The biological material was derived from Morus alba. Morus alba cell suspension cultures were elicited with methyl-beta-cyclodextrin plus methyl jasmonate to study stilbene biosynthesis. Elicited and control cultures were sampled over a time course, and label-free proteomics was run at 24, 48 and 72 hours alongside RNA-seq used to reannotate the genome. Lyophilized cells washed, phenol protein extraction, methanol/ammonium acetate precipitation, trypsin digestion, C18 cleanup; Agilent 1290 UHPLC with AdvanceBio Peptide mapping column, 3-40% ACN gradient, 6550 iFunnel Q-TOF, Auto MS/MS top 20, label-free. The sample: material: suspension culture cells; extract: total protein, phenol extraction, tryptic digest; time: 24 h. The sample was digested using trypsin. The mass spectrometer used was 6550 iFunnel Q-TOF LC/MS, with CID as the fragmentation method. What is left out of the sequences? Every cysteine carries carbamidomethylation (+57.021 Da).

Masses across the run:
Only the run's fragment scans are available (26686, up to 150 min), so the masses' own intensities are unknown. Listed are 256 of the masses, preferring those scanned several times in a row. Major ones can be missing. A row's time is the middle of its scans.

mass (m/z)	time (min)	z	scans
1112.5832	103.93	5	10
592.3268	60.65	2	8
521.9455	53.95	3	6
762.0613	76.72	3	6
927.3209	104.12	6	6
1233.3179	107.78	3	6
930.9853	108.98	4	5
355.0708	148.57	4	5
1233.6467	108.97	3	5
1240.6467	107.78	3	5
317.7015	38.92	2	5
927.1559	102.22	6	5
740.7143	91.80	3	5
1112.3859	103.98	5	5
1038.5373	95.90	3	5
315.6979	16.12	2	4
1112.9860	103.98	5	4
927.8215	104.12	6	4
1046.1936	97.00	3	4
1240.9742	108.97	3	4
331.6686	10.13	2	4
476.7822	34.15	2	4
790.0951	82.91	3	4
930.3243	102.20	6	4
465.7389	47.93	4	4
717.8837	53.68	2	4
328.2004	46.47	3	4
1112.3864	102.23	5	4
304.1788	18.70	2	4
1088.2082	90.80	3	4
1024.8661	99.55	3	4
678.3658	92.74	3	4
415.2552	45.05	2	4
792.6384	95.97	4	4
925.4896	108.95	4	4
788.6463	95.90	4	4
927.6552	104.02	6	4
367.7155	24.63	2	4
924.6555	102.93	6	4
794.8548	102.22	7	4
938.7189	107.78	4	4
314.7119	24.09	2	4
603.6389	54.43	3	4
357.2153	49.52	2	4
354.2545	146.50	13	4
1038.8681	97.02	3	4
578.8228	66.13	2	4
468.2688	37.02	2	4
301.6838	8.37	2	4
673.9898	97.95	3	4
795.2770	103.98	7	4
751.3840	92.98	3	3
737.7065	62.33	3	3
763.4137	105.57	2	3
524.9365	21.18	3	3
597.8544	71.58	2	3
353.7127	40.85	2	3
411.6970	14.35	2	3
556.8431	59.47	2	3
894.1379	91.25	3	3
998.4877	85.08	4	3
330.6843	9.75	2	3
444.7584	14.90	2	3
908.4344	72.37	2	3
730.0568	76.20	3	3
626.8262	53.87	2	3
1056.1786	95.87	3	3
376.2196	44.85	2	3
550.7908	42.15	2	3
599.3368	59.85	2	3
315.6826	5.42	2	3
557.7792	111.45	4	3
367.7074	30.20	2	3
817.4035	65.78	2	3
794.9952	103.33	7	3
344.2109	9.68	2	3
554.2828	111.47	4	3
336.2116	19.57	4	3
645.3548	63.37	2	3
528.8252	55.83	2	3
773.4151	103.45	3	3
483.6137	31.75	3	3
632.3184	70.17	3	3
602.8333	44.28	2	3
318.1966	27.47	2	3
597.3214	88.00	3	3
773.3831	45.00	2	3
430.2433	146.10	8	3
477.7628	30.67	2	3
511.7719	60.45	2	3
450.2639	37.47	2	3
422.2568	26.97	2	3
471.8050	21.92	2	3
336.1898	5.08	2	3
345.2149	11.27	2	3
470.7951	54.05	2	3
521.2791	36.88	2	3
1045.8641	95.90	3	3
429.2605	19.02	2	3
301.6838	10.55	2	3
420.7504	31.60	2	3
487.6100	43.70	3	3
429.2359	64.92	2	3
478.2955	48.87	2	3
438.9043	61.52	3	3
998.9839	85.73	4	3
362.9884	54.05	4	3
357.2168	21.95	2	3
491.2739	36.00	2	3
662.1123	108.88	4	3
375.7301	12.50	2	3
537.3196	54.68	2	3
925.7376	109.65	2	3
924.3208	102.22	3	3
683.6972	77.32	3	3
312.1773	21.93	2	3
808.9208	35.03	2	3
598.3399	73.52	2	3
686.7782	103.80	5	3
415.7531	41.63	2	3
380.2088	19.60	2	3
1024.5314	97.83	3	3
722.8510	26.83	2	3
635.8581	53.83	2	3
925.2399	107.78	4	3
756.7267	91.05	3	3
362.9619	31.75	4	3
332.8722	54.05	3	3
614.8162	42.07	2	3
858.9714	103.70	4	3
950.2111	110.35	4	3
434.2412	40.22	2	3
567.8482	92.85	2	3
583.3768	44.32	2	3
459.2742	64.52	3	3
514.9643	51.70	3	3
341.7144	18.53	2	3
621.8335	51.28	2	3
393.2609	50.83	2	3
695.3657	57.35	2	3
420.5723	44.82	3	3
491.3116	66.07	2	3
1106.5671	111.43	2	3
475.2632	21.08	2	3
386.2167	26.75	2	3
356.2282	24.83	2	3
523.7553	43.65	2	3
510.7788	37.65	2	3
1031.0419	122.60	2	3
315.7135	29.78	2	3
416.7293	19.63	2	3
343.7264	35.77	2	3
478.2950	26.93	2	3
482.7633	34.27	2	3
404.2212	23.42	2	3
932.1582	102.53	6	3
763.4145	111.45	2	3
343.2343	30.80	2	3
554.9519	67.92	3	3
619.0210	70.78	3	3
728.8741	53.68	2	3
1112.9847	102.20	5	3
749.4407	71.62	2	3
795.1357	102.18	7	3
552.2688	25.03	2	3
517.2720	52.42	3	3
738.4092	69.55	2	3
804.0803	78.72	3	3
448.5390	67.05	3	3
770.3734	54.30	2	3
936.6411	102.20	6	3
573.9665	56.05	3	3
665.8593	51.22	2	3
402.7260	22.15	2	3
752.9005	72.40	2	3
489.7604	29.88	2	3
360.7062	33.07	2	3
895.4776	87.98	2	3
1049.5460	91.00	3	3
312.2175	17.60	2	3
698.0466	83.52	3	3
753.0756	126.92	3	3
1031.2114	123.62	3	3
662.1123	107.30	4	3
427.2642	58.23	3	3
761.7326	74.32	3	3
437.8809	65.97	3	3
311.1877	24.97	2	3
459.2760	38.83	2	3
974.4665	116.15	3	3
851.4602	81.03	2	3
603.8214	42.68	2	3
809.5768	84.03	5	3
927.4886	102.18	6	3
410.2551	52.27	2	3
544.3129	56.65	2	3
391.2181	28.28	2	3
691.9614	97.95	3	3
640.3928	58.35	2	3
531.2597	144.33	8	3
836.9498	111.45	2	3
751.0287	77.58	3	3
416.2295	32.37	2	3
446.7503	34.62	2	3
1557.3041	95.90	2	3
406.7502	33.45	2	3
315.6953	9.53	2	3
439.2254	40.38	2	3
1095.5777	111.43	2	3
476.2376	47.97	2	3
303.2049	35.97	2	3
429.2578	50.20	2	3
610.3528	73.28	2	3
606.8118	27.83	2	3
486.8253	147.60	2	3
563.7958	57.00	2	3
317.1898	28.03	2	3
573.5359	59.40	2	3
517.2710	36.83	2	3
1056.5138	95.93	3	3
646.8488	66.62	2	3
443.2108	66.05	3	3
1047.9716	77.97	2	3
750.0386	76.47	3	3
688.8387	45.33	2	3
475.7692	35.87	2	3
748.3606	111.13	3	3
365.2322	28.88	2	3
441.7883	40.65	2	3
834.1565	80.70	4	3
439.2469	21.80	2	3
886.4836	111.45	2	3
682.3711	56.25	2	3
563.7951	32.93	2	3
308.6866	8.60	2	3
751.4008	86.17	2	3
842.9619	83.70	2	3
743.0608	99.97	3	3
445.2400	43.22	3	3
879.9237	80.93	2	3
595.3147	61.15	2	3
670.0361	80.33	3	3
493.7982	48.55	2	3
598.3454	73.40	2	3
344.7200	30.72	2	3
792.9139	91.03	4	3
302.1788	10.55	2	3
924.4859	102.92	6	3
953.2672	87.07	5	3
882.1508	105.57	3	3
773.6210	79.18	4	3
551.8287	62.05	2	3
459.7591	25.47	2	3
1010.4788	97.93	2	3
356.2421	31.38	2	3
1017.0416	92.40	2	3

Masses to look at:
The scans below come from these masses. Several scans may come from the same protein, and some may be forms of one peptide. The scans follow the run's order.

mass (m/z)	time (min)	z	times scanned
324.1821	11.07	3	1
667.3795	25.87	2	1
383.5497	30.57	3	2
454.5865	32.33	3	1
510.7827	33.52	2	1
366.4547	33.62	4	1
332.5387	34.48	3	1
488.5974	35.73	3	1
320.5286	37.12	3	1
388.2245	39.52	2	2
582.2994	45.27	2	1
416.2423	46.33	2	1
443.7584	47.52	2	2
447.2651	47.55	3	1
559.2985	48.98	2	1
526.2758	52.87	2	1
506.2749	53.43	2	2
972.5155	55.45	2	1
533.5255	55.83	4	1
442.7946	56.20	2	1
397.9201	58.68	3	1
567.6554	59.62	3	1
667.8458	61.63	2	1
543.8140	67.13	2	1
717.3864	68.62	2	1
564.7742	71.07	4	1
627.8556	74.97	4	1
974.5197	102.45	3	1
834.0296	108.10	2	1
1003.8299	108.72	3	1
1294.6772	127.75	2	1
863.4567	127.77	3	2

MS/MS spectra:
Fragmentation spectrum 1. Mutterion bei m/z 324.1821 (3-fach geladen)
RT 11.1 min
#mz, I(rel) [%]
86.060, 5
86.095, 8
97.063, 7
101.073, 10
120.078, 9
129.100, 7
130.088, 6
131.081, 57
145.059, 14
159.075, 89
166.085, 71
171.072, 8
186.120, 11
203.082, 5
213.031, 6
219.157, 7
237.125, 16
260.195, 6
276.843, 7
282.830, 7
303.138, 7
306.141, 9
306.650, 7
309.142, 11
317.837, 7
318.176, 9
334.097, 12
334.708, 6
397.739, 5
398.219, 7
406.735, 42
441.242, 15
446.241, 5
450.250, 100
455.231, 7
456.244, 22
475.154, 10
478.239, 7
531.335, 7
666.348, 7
Top candidate: ASGSHGTLLK
Assignment confidence: 0.90
Lower-ranked matches: none close
Fragment ions:
450.250	y9 2+
159.075	b2
131.081	a2
406.735	y8 2+
441.242	y9-H2O 2+
145.059	internal-SG
318.176	precursor-H2O 3+
86.095	Imm-L/I
398.219	y8-NH3 2+
334.708	y6 2+
260.195	y2
130.088	y1-NH3

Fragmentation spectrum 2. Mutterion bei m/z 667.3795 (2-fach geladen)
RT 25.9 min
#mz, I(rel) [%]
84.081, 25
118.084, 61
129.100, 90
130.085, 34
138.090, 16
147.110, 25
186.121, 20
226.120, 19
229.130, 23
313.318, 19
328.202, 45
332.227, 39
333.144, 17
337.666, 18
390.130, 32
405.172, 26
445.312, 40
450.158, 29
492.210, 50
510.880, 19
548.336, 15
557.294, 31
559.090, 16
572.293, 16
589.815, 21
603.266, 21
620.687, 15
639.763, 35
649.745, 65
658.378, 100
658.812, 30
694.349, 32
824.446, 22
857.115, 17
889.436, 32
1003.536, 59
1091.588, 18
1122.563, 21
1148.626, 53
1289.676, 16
Top candidate: GKGPGLYTDIGKK
Assignment confidence: 0.99
Lower-ranked matches: none close
Fragment ions:
658.378	precursor-H2O 2+
129.100	y1-H2O
1148.626	y11
445.312	y4
332.227	y3
130.085	y1-NH3
889.436	b9
84.081	Imm-K-NH3
147.110	y1
824.446	y7
186.121	b2
226.120	b3-NH3
1091.588	y10

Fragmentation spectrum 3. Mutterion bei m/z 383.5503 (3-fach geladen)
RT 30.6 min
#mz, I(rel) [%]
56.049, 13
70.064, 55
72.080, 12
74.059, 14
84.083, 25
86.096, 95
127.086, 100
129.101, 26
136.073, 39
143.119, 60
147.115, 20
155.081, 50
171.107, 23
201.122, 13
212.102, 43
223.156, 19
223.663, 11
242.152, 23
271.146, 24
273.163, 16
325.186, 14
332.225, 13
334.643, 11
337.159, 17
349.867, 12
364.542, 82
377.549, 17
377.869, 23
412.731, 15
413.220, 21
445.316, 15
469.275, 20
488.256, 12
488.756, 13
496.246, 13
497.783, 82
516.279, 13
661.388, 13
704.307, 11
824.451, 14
Compared with scan 2, this peptide measures about 185.12 Da lighter. Shared peaks include scan 2's y1, y3, y4 and y7.
Top candidate: GPGLYTDIGKK
Assignment confidence: 0.99
Lower-ranked matches: none close
Fragment ions:
127.086	a2
86.096	Imm-L/I
364.542	y10 3+
497.783	y9 2+
70.064	Imm-P
155.081	b2
212.102	b3
129.101	y1-H2O
377.869	precursor-NH3 3+
469.275	y8 2+
147.115	y1
223.156	y4 2+
377.549	precursor-H2O 3+
445.316	y4
412.731	y7 2+
824.451	y7
325.186	b4
74.059	y1 2+
332.225	y3
661.388	y6
488.256	b5

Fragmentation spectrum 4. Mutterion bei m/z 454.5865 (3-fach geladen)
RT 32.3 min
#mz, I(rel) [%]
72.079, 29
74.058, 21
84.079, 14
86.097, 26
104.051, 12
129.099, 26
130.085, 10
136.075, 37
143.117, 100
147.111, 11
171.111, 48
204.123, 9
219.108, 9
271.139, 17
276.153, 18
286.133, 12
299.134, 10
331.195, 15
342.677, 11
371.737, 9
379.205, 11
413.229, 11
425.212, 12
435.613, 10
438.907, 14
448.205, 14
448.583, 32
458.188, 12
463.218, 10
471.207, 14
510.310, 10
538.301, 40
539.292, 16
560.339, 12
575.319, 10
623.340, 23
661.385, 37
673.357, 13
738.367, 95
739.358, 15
Relative to scan 3, this peptide measures about 213.11 Da heavier. The peaks in common include scan 3's y1 and y6. Shifted by that mass: that scan's b3 to 425.212 (b5 here), b4 to 538.301 (b6 here).
Top candidate: [+27.9949]-GKGPGLYTDIGKK
Assignment confidence: 0.85
Lower-ranked matches: none close
Fragment ions:
538.301	b6
136.075	b3 2+
661.385	y6
448.583	precursor-H2O 3+
86.097	Imm-L/I
271.139	b3
331.195	y6 2+
425.212	b5
560.339	y5
147.111	y1
342.677	b7-NH3 2+
130.085	y1-NH3

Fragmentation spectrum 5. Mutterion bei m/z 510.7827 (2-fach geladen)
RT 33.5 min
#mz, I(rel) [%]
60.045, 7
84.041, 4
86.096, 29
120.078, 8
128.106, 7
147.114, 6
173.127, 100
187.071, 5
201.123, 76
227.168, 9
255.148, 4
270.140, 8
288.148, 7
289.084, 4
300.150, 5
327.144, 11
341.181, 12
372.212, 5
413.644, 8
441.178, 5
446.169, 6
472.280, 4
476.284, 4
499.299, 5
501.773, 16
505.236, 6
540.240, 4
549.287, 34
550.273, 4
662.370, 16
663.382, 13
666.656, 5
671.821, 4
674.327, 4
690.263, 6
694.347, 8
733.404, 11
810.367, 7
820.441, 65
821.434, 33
Top candidate: SISAISSEVK
Assignment confidence: 0.99
Lower-ranked matches: none close
Fragment ions:
173.127	a2
201.123	b2
820.441	y8
549.287	y5
86.096	Imm-L/I
501.773	precursor-H2O 2+
662.370	y6
341.181	b4-H2O
733.404	y7
270.140	b3-H2O
60.045	a1
147.114	y1
472.280	b5

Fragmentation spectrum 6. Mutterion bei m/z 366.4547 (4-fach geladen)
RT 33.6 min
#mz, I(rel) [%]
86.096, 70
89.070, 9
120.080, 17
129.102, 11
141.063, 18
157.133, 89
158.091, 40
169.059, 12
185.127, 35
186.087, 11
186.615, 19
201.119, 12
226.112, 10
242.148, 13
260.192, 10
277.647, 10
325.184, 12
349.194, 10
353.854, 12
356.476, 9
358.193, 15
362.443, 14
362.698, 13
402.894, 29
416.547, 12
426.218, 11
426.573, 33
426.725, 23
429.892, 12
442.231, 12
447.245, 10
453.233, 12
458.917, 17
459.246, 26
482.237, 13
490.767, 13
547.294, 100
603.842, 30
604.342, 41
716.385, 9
Top candidate: ANALIQHEWRPK
Assignment confidence: 0.90
Lower-ranked matches: none close
Fragment ions:
547.294	y8 2+
157.133	internal-AL-CO
86.096	Imm-L/I
604.342	y9 2+ isotope
158.091	a2
185.127	internal-AL
426.573	y10 3+
603.842	y9 2+
402.894	y9 3+
426.725	y6 2+
358.193	y5 2+
242.148	internal-IQ
482.237	y7-NH3 2+
169.059	b2-NH3
186.087	b2
129.102	y1-H2O
349.194	y5-H2O 2+

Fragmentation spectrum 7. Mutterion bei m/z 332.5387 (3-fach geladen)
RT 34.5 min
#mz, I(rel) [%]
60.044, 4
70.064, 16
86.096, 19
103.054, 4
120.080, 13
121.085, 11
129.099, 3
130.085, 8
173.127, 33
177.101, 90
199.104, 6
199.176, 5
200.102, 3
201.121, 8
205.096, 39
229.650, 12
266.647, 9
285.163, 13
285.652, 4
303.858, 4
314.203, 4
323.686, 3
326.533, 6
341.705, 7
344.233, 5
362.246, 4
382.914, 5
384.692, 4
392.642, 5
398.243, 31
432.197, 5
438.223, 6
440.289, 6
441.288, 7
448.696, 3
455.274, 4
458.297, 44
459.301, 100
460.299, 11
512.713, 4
Top candidate: SLLLHSVAR
Assignment confidence: 0.90
Lower-ranked matches: none close
Fragment ions:
173.127	a2
398.243	y7 2+
86.096	Imm-L/I
285.163	y5 2+
201.121	b2
341.705	y6 2+
326.533	precursor-H2O 3+
314.203	b3
60.044	a1

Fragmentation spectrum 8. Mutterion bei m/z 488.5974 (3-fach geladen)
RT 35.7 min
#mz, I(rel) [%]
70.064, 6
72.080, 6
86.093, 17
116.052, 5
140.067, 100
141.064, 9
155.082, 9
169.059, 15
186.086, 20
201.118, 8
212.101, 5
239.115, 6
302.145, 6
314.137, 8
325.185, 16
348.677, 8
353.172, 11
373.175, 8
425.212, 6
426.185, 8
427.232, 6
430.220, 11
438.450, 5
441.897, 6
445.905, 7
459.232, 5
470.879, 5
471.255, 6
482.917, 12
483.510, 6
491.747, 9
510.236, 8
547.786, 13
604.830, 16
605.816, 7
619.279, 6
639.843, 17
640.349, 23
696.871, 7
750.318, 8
Top candidate: unassigned

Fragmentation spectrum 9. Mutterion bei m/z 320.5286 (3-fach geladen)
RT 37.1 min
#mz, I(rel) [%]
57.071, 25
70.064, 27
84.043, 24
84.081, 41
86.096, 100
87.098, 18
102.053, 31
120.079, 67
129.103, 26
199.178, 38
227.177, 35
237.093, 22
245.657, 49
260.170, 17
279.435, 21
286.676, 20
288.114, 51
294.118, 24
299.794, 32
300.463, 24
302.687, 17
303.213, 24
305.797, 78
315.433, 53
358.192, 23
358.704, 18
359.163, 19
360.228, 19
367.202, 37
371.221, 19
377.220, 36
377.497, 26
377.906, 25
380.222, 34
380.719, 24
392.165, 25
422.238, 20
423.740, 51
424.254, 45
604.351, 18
Top candidate: LLEMIGRK
Assignment confidence: 0.45
Lower-ranked matches: none close
Fragment ions:
86.096	Imm-L/I
423.740	y7 2+
84.081	Imm-K-NH3
199.178	a2
367.202	y6 2+
227.177	b2
129.103	y1-H2O
303.213	y2
84.043	Imm-E-H2O
358.192	y6-H2O 2+
360.228	y3
604.351	y5
87.098	Imm-L/I isotope
302.687	y5 2+

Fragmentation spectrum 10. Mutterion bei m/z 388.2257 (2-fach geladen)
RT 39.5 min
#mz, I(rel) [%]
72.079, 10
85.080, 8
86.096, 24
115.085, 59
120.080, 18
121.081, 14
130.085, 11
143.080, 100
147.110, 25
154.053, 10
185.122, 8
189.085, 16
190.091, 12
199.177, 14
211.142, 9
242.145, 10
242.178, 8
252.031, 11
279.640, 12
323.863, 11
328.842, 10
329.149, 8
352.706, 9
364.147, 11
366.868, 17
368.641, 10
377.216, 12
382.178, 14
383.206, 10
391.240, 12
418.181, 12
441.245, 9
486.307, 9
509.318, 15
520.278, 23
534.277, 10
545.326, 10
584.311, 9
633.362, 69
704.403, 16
Top candidate: AALEMLK
Assignment confidence: 0.95
Lower-ranked matches: none close
Fragment ions:
143.080	b2
633.362	y5
115.085	a2
86.096	Imm-L/I
520.278	y4
704.403	y6
391.240	y3
130.085	y1-NH3
352.706	y6 2+

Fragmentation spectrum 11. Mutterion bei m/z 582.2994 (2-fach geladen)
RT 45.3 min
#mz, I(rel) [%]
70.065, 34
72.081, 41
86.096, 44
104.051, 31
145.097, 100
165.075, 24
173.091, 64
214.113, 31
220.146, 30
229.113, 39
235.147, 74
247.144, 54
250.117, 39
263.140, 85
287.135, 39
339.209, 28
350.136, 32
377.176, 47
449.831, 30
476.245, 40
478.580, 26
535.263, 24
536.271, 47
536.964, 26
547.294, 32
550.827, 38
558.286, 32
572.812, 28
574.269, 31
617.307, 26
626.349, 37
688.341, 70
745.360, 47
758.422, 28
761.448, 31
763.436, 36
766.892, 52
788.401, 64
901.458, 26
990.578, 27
Top candidate: VYNVAGGIHAY
Assignment confidence: 0.50
Lower-ranked matches: none close
Fragment ions:
263.140	b2
235.147	a2
688.341	y7
377.176	b3
86.096	Imm-L/I
72.081	Imm-V
476.245	b4
547.294	b5
901.458	y9
617.307	y6

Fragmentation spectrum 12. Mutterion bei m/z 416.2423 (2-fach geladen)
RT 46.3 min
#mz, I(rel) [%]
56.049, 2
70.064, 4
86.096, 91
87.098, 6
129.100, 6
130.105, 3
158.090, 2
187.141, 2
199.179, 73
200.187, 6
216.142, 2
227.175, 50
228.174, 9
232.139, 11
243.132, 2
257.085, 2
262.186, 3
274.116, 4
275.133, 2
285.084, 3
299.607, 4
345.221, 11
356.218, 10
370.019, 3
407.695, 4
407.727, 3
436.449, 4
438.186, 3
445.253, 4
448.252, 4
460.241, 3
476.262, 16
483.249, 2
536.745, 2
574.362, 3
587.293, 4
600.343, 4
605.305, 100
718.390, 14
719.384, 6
Top candidate: LLEMIGR
Assignment confidence: 0.99
Lower-ranked matches: none close
Fragment ions:
605.305	y5
86.096	Imm-L/I
199.179	a2
227.175	b2
476.262	y4
718.390	y6
345.221	y3
232.139	y2
356.218	b3
87.098	Imm-L/I isotope
587.293	y5-H2O
600.343	b5
407.727	precursor-NH3 2+
158.090	y1-NH3
243.132	internal-LE

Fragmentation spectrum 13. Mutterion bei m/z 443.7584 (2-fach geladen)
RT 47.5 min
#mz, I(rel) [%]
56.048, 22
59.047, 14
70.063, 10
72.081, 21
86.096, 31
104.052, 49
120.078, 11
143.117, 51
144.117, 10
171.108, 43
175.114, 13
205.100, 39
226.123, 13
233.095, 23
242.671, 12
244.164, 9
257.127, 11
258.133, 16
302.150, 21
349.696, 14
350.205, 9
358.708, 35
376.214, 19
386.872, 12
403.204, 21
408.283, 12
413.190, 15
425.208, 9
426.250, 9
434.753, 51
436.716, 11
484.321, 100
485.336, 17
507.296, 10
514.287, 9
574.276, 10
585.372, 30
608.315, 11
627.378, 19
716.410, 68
Top candidate: GLMTPIVR
Assignment confidence: 0.75
Lower-ranked matches: none close
Fragment ions:
484.321	y4
716.410	y6
143.117	a2
434.753	precursor-H2O 2+
104.052	Imm-M
205.100	internal-MT-CO
358.708	y6 2+
86.096	Imm-L/I
585.372	y5
233.095	internal-MT
72.081	Imm-V
302.150	b3
403.204	b4
70.063	Imm-P

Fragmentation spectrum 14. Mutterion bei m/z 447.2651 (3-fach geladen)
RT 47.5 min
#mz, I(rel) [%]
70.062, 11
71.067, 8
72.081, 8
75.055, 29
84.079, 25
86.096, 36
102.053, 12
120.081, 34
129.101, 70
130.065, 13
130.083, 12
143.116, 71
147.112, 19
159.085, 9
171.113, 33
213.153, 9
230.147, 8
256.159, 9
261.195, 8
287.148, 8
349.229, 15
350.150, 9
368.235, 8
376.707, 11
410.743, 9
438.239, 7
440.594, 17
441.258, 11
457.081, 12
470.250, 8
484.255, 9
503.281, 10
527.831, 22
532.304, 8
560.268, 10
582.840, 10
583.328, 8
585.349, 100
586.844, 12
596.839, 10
Top candidate: GIDAGTKPIINLK
Assignment confidence: 0.85
Lower-ranked matches: none close
Fragment ions:
585.349	y11 2+
143.116	a2
129.101	y1-H2O
86.096	Imm-L/I
171.113	b2
527.831	y10 2+
147.112	y1
349.229	y6 2+
130.083	y1-NH3
70.062	Imm-P
441.258	precursor-H2O 3+
230.147	internal-TK

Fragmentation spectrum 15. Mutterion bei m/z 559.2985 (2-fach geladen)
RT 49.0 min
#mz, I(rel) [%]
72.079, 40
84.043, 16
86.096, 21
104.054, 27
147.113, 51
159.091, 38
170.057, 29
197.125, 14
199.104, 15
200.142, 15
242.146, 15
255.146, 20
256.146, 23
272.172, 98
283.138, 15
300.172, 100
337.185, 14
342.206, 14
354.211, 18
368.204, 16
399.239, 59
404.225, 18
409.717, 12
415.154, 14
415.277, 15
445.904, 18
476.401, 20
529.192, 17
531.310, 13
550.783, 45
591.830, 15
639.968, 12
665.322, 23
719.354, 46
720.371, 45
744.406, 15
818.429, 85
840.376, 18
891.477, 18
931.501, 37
Top candidate: WLVENTDIK
Assignment confidence: 0.98
Lower-ranked matches: none close
Fragment ions:
300.172	b2
272.172	a2
818.429	y7
399.239	b3
147.113	y1
719.354	y6
550.783	precursor-NH3 2+
72.079	Imm-V
159.091	Imm-W
931.501	y8
86.096	Imm-L/I
840.376	b7-H2O
84.043	Imm-E-H2O
409.717	y7 2+

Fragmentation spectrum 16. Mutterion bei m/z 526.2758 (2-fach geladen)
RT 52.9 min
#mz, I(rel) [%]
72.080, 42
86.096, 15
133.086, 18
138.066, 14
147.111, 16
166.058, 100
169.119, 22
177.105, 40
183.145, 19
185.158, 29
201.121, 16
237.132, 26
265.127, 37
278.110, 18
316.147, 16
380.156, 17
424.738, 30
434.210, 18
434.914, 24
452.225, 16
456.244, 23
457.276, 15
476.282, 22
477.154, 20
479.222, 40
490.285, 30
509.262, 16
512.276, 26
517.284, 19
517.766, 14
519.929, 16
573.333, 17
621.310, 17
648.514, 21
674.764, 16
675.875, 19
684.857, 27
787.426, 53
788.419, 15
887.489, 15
Top candidate: [+27.9949]-HVDVLDAVR
Assignment confidence: 0.75
Lower-ranked matches: none close
Fragment ions:
166.058	b1
787.426	y7
72.080	Imm-V
479.222	b4
265.127	b2
237.132	a2
380.156	b3
573.333	y5
86.096	Imm-L/I
138.066	a1
517.766	precursor-NH3 2+

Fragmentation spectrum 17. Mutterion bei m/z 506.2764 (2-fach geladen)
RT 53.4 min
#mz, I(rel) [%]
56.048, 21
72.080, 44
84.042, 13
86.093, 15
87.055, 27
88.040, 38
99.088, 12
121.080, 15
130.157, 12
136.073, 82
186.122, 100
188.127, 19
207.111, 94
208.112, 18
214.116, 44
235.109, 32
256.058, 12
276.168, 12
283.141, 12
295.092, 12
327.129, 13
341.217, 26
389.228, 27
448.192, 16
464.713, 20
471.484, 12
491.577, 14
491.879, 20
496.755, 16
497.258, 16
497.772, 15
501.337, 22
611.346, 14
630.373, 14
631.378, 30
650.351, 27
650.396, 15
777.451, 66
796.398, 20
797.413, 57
Top candidate: AYFEAVALK
Assignment confidence: 0.90
Lower-ranked matches: none close
Fragment ions:
207.111	a2
136.073	Imm-Y
777.451	y7
72.080	Imm-V
235.109	b2
389.228	y7 2+
501.337	y5
497.772	precursor-NH3 2+
630.373	y6

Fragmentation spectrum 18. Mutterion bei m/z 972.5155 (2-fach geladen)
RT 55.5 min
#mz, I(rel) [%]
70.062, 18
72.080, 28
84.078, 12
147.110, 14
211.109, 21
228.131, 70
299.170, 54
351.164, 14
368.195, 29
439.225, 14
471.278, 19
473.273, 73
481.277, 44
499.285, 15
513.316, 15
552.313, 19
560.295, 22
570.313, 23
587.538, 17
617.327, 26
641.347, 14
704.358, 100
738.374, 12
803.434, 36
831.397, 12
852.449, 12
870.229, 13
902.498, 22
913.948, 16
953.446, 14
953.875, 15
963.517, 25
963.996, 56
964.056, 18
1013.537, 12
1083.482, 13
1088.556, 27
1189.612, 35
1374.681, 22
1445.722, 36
Top candidate: unknown

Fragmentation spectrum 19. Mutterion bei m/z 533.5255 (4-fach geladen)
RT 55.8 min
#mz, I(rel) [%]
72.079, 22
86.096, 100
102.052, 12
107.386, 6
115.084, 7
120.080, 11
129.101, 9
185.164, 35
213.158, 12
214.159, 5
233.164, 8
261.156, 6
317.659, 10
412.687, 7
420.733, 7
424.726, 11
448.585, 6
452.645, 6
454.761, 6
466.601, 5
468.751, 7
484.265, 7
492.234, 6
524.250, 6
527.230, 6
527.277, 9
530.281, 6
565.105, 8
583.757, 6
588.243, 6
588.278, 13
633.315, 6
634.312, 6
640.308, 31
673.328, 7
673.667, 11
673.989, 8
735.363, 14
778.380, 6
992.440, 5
Top candidate: IVGVAHVEDFESITDDTKR
Assignment confidence: 0.90
Lower-ranked matches: none close
Fragment ions:
86.096	Imm-L/I
185.164	a2
640.308	y17 3+
72.079	Imm-V
735.363	y6
588.278	y15 3+
213.158	b2
120.080	Imm-F
424.726	y7 2+
673.667	y18 3+ isotope
317.659	y5 2+
673.328	y18 3+
634.312	y5
633.315	b12-H2O 2+
524.250	y9-NH3 2+

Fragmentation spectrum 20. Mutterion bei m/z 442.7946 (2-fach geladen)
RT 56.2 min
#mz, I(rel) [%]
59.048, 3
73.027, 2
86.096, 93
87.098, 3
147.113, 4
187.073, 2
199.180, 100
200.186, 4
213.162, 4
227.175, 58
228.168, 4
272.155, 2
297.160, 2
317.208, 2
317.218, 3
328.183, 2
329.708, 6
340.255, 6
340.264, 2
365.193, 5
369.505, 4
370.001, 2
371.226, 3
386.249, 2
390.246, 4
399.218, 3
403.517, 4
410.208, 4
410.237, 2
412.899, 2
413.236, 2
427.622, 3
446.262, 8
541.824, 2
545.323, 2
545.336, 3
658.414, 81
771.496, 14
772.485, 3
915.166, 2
Top candidate: IILVEGLK
Assignment confidence: 0.98
Lower-ranked matches: none close
Fragment ions:
199.180	a2
86.096	Imm-L/I
658.414	y6
227.175	b2
771.496	y7
446.262	y4
329.708	y6 2+
147.113	y1
317.218	y3
87.098	Imm-L/I isotope
340.264	b3
386.249	y7 2+
545.323	y5
187.073	internal-EG

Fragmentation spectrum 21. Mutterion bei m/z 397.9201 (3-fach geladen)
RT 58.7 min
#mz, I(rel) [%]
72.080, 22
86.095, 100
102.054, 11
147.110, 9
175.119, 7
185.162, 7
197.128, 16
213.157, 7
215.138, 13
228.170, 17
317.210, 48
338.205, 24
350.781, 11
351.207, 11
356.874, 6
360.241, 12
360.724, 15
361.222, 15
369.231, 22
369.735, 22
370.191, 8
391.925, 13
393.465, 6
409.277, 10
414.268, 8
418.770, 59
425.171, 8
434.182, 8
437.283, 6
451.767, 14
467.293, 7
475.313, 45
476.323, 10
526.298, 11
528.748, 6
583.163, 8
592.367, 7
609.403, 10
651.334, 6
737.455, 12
Top candidate: EILVQHLLVK
Assignment confidence: 0.95
Lower-ranked matches: none close
Fragment ions:
86.095	Imm-L/I
418.770	y7 2+
317.210	y8 3+
475.313	y8 2+
338.205	b3-H2O
72.080	Imm-V
369.231	y6 2+
228.170	y2-H2O
360.724	y6-NH3 2+
215.138	a2
737.455	y6
102.054	a1
609.403	y5
147.110	y1
592.367	y5-NH3
213.157	internal-LV
185.162	internal-LV-CO
437.283	b4-H2O

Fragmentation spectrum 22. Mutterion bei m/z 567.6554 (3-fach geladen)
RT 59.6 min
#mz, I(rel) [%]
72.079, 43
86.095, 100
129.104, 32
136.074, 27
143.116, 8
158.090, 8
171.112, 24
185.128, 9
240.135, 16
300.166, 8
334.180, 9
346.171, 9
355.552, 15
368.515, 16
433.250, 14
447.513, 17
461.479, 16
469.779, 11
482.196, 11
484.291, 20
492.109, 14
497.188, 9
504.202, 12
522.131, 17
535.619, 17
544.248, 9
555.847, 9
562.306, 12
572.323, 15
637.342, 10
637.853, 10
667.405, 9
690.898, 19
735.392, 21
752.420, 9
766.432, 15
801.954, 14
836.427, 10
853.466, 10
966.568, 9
Top candidate: VAEKPLNLTYIHFR
Assignment confidence: 0.90
Lower-ranked matches: none close
Fragment ions:
86.095	Imm-L/I
72.079	Imm-V
136.074	Imm-Y
171.112	b2
735.392	y5
572.323	y4
433.250	b8 2+
836.427	y6
637.342	y10 2+
966.568	b9
752.420	b7
143.116	a2
158.090	y1-NH3

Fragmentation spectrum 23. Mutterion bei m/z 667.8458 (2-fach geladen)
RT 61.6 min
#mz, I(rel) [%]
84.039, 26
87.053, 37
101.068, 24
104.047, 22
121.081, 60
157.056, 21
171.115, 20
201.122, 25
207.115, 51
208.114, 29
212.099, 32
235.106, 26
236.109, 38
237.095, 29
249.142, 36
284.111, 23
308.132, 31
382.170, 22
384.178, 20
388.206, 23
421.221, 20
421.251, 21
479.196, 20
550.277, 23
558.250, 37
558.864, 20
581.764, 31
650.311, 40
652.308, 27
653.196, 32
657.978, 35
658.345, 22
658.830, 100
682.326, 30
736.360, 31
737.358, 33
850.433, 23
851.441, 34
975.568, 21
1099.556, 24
Top candidate: no reliable match

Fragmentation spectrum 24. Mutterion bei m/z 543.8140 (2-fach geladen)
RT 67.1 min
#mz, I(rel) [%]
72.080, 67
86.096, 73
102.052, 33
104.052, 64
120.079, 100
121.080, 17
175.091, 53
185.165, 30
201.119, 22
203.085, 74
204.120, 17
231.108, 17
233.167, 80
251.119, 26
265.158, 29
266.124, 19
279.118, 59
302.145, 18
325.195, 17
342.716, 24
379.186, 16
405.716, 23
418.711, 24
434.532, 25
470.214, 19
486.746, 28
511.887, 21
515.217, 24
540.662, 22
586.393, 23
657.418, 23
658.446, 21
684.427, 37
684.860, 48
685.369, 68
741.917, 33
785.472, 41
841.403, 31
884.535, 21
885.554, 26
Top candidate: no peptide assigned

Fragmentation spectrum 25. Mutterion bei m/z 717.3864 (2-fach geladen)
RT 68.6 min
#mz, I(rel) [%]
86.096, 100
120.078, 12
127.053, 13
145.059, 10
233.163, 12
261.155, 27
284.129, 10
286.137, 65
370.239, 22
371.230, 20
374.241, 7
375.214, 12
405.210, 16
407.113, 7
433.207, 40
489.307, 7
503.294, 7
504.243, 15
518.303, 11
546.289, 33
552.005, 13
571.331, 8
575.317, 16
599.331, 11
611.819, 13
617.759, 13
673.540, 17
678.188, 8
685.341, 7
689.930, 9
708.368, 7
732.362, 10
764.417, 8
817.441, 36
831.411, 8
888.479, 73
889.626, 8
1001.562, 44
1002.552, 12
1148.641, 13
Top candidate: GDLFLADVNTQLK
Assignment confidence: 0.99
Lower-ranked matches: none close
Fragment ions:
86.096	Imm-L/I
888.479	y8
286.137	b3
1001.562	y9
433.207	b4
817.441	y7
546.289	b5
371.230	y3-NH3
405.210	a4
1148.641	y10
120.078	Imm-F
732.362	b7
145.059	a2
831.411	b8
374.241	internal-LFL
489.307	y4
708.368	precursor-H2O 2+

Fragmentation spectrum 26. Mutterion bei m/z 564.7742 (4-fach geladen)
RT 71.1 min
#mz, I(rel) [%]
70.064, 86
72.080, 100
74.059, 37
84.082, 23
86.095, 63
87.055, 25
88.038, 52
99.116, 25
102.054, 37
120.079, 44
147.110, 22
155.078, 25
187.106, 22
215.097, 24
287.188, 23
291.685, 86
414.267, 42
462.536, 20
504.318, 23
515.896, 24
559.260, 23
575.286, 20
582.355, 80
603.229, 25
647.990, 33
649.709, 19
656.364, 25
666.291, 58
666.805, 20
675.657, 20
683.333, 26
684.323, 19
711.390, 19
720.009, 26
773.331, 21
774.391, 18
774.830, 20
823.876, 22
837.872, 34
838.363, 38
Top candidate: VDTNSNLFTTVTVDEPAPGLK and a calcium ion in place of two protons (+37.947 Da), position not fixed by the fragments
Assignment confidence: 0.40
Lower-ranked matches: none close
Fragment ions:
72.080	Imm-V
70.064	Imm-P
291.685	y6 2+
582.355	y6
86.095	Imm-L/I
88.038	Imm-D
120.079	Imm-F
414.267	y4
102.054	Imm-E
74.059	y1 2+
683.333	y13 2+
155.078	internal-PG
87.055	Imm-N
215.097	b2
147.110	y1
187.106	a2
711.390	y7

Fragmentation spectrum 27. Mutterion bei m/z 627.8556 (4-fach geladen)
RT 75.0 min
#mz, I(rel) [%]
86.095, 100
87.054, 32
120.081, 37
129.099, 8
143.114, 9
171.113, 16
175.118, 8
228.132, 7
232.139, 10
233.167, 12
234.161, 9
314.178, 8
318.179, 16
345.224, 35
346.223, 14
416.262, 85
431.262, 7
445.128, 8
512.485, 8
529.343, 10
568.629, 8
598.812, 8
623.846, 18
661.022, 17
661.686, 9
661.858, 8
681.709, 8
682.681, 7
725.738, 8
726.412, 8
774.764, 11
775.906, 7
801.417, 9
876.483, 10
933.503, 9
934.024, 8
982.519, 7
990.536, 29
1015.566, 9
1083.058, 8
Top candidate: unassigned

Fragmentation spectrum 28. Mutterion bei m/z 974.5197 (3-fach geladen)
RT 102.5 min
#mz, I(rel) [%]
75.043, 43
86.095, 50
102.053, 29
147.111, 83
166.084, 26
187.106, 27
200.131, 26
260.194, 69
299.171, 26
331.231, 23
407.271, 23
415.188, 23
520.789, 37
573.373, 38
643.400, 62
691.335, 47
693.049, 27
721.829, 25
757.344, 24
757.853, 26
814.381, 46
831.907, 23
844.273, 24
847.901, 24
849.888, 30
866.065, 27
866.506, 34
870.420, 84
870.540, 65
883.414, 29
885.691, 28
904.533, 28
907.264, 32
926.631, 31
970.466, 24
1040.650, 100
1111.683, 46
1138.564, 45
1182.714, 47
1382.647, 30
Top candidate: ILACMHGLEIGGEMNLAAGIQVAQLALK
Assignment confidence: 0.90
Lower-ranked matches: none close
Fragment ions:
1040.650	y10
870.420	b16 2+
147.111	y1
260.194	y2
870.540	y8
86.095	Imm-L/I
691.335	b13 2+
1182.714	y12
1111.683	y11
1138.564	b10
299.171	internal-NLA
331.231	y3

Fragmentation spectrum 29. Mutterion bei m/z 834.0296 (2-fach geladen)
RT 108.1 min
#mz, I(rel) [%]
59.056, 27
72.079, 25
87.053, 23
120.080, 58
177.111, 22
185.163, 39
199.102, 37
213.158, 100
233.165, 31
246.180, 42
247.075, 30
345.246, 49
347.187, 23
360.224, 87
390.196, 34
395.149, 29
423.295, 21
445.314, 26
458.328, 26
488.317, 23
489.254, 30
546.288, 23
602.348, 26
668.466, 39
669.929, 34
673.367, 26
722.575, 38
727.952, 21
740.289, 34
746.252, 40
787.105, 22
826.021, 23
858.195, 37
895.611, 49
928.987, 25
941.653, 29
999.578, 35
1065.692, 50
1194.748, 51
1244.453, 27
Top candidate: VIFIEGINIPLIVVK
Assignment confidence: 0.99
Lower-ranked matches: none close
Fragment ions:
213.158	b2
360.224	b3
120.080	Imm-F
1194.748	y11
1065.692	y10
345.246	y3
246.180	y2
185.163	a2
668.466	y6
999.578	b9
390.196	internal-FIE
602.348	b5
458.328	y4
72.079	Imm-V
87.053	Imm-N
423.295	internal-PLIV
727.952	y13 2+

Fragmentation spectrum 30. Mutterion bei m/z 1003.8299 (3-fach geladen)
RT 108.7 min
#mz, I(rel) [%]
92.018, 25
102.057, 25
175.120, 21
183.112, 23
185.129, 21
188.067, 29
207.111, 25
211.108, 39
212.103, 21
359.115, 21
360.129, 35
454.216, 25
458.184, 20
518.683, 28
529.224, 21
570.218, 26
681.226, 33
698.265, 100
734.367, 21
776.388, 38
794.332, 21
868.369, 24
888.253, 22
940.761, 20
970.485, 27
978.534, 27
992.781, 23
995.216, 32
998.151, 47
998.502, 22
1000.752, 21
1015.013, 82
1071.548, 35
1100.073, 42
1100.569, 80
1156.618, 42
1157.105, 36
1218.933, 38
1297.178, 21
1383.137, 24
Top candidate: [-17.0265]-QVEDNELGLFAIFDGHLSHEIPNYLR
Assignment confidence: 0.60
Lower-ranked matches: none close
Fragment ions:
698.265	b6
1015.013	y17 2+
1100.569	y19 2+ isotope
998.151	precursor-NH3 3+
1156.618	y20 2+
1100.073	y19 2+
211.108	b2
1071.548	y18 2+
868.369	b8
183.112	a2
794.332	b7-NH3
175.120	y1

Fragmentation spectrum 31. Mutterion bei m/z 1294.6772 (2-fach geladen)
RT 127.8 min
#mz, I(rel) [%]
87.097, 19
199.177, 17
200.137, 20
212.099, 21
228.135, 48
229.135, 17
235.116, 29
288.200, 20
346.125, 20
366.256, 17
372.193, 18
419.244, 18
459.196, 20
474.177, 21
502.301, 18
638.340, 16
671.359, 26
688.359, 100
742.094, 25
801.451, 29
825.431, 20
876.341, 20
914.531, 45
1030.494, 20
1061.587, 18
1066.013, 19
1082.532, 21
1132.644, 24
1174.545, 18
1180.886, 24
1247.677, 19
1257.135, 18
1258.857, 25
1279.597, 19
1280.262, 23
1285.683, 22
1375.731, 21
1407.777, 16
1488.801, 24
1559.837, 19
Top candidate: LLDITDEQTALQDAFLLADDVLR
Assignment confidence: 0.99
Lower-ranked matches: none close
Fragment ions:
688.359	y6
914.531	y8
801.451	y7
671.359	b6
1488.801	y13
1132.644	y10
1285.683	precursor-H2O 2+
1082.532	b10-H2O
1375.731	y12
346.125	internal-TDE
288.200	y2
1247.677	y11
1559.837	y14
502.301	y4
1061.587	y9
199.177	a2

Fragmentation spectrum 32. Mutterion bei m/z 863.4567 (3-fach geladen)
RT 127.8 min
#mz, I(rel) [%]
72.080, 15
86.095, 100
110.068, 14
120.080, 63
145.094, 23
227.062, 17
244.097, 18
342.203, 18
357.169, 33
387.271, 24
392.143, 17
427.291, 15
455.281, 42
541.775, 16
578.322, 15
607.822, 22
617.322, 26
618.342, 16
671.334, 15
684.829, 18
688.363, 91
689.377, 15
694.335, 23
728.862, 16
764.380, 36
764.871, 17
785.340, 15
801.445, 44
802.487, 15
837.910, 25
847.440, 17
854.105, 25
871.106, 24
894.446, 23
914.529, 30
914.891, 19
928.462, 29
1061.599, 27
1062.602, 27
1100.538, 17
Same neutral mass as scan 31, in a different charge state and at about the same time. Shared peaks include that scan's y6, y7, y8 and y9.
Top candidate: LLDITDEQTALQDAFLLADDVLR
Assignment confidence: 0.90
Lower-ranked matches: none close
Fragment ions:
86.095	Imm-L/I
688.363	y6
120.080	Imm-F
801.445	y7
455.281	b4
914.529	y8
928.462	b8
1062.602	y9 isotope
1061.599	y9
617.322	y5
387.271	y3
342.203	b3
1100.538	b10
427.291	a4
671.334	y6-NH3
72.080	Imm-V

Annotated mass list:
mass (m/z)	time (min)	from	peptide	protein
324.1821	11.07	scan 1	ASGSHGTLLK	Dihydrolipoamide acetyltransferase component of pyruvate dehydrogenase complex (W9SF29)
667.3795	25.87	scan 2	GKGPGLYTDIGKK	Mitochondrial outer membrane protein porin of 34 kDa (W9QZM5)
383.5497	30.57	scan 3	GPGLYTDIGKK	Mitochondrial outer membrane protein porin of 34 kDa (W9QZM5)
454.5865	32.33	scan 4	[+27.9949]-GKGPGLYTDIGKK	Mitochondrial outer membrane protein porin of 34 kDa (W9QZM5)
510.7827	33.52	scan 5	SISAISSEVK	Dihydrolipoamide acetyltransferase component of pyruvate dehydrogenase complex (W9SF29)
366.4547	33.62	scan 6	ANALIQHEWRPK	Mitochondrial outer membrane protein porin of 34 kDa (W9QZM5)
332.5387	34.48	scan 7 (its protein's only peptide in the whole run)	SLLLHSVAR	Uncharacterized protein (W9R3Q9) (rests on one peptide)
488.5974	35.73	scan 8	unlabelled	-
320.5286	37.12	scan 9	LLEMIGRK (only a guess)	26S proteasome non-ATPase regulatory subunit 4 homolog (W9T0R3), if the peptide is right
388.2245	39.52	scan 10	AALEMLK	Carboxypeptidase (W9SAG0)
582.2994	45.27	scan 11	VYNVAGGIHAY (uncertain)	Chaperone surA (W9RAX5), if the peptide is right
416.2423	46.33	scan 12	LLEMIGR	26S proteasome non-ATPase regulatory subunit 4 homolog (W9T0R3)
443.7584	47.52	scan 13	GLMTPIVR (uncertain)	Dihydrolipoamide acetyltransferase component of pyruvate dehydrogenase complex (W9SF29), if the peptide is right
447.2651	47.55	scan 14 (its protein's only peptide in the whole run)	GIDAGTKPIINLK	Serine carboxypeptidase-like 20 (W9R7K7) (rests on one peptide)
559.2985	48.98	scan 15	WLVENTDIK	Kynurenine formamidase (W9S644)
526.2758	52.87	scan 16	[+27.9949]-HVDVLDAVR (uncertain)	Uncharacterized RNA-binding protein (W9S9W6), if the peptide is right
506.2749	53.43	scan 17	AYFEAVALK	S-methyl-5-thioribose kinase (W9R360)
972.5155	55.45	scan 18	unlabelled	-
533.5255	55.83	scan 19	IVGVAHVEDFESITDDTKR	S-methyl-5-thioribose kinase (W9R360)
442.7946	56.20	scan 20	IILVEGLK	Kynurenine formamidase (W9S644)
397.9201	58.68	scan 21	EILVQHLLVK	Chaperone surA (W9RAX5)
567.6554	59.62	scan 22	VAEKPLNLTYIHFR	Outer envelope pore protein 24 (W9SHG8)
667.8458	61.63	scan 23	unlabelled	-
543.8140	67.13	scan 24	unlabelled	-
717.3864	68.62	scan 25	GDLFLADVNTQLK	Mitochondrial outer membrane protein porin of 34 kDa (W9QZM5)
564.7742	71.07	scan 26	VDTNSNLFTTVTVDEPAPGLK, carrying a calcium ion in place of two protons (+37.947 Da) at an undetermined site (only a guess)	Mitochondrial outer membrane protein porin of 34 kDa (W9QZM5), if the peptide is right
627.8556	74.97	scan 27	unlabelled	-
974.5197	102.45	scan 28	ILACMHGLEIGGEMNLAAGIQVAQLALK	26S proteasome non-ATPase regulatory subunit 4 homolog (W9T0R3)
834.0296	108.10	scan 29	VIFIEGINIPLIVVK	arginine--tRNA ligase (W9S6J0)
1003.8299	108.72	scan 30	[-17.0265]-QVEDNELGLFAIFDGHLSHEIPNYLR (uncertain)	protein-serine/threonine phosphatase (W9SHZ4), if the peptide is right
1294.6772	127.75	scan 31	LLDITDEQTALQDAFLLADDVLR	Cell division protein FtsZ-1-like protein (W9RBJ2)
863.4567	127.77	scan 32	LLDITDEQTALQDAFLLADDVLR	Cell division protein FtsZ-1-like protein (W9RBJ2)

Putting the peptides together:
- Scans 1 and 5: 2 peptides of Dihydrolipoamide acetyltransferase component of pyruvate dehydrogenase complex (L484_016821, W9SF29, Morus notabilis). These scans cover residues 349-358 and 522-531 of its 639 residues. Scan 13 may belong here too.
- Scans 2, 3, 4, 6 and 25: 4 peptides of Mitochondrial outer membrane protein porin of 34 kDa (L484_001516, W9QZM5, Morus notabilis). These scans cover residues 2-14, 49-61 and 237-248 of its 276 residues. Scan 26 may belong here too.
- Scans 12 and 28: 2 peptides of 26S proteasome non-ATPase regulatory subunit 4 homolog (L484_026664, W9T0R3, Morus notabilis). These scans cover residues 72-99 and 124-130 of its 405 residues. Scan 9 may belong here too.
- Scans 15 and 20: 2 peptides of Kynurenine formamidase (L484_027457, W9S644, Morus notabilis). These scans cover residues 199-207 and 262-269 of its 301 residues.
- Scans 17 and 19: 2 peptides of S-methyl-5-thioribose kinase (L484_008091, W9R360, Morus notabilis). These scans cover residues 169-177 and 453-471 of its 506 residues.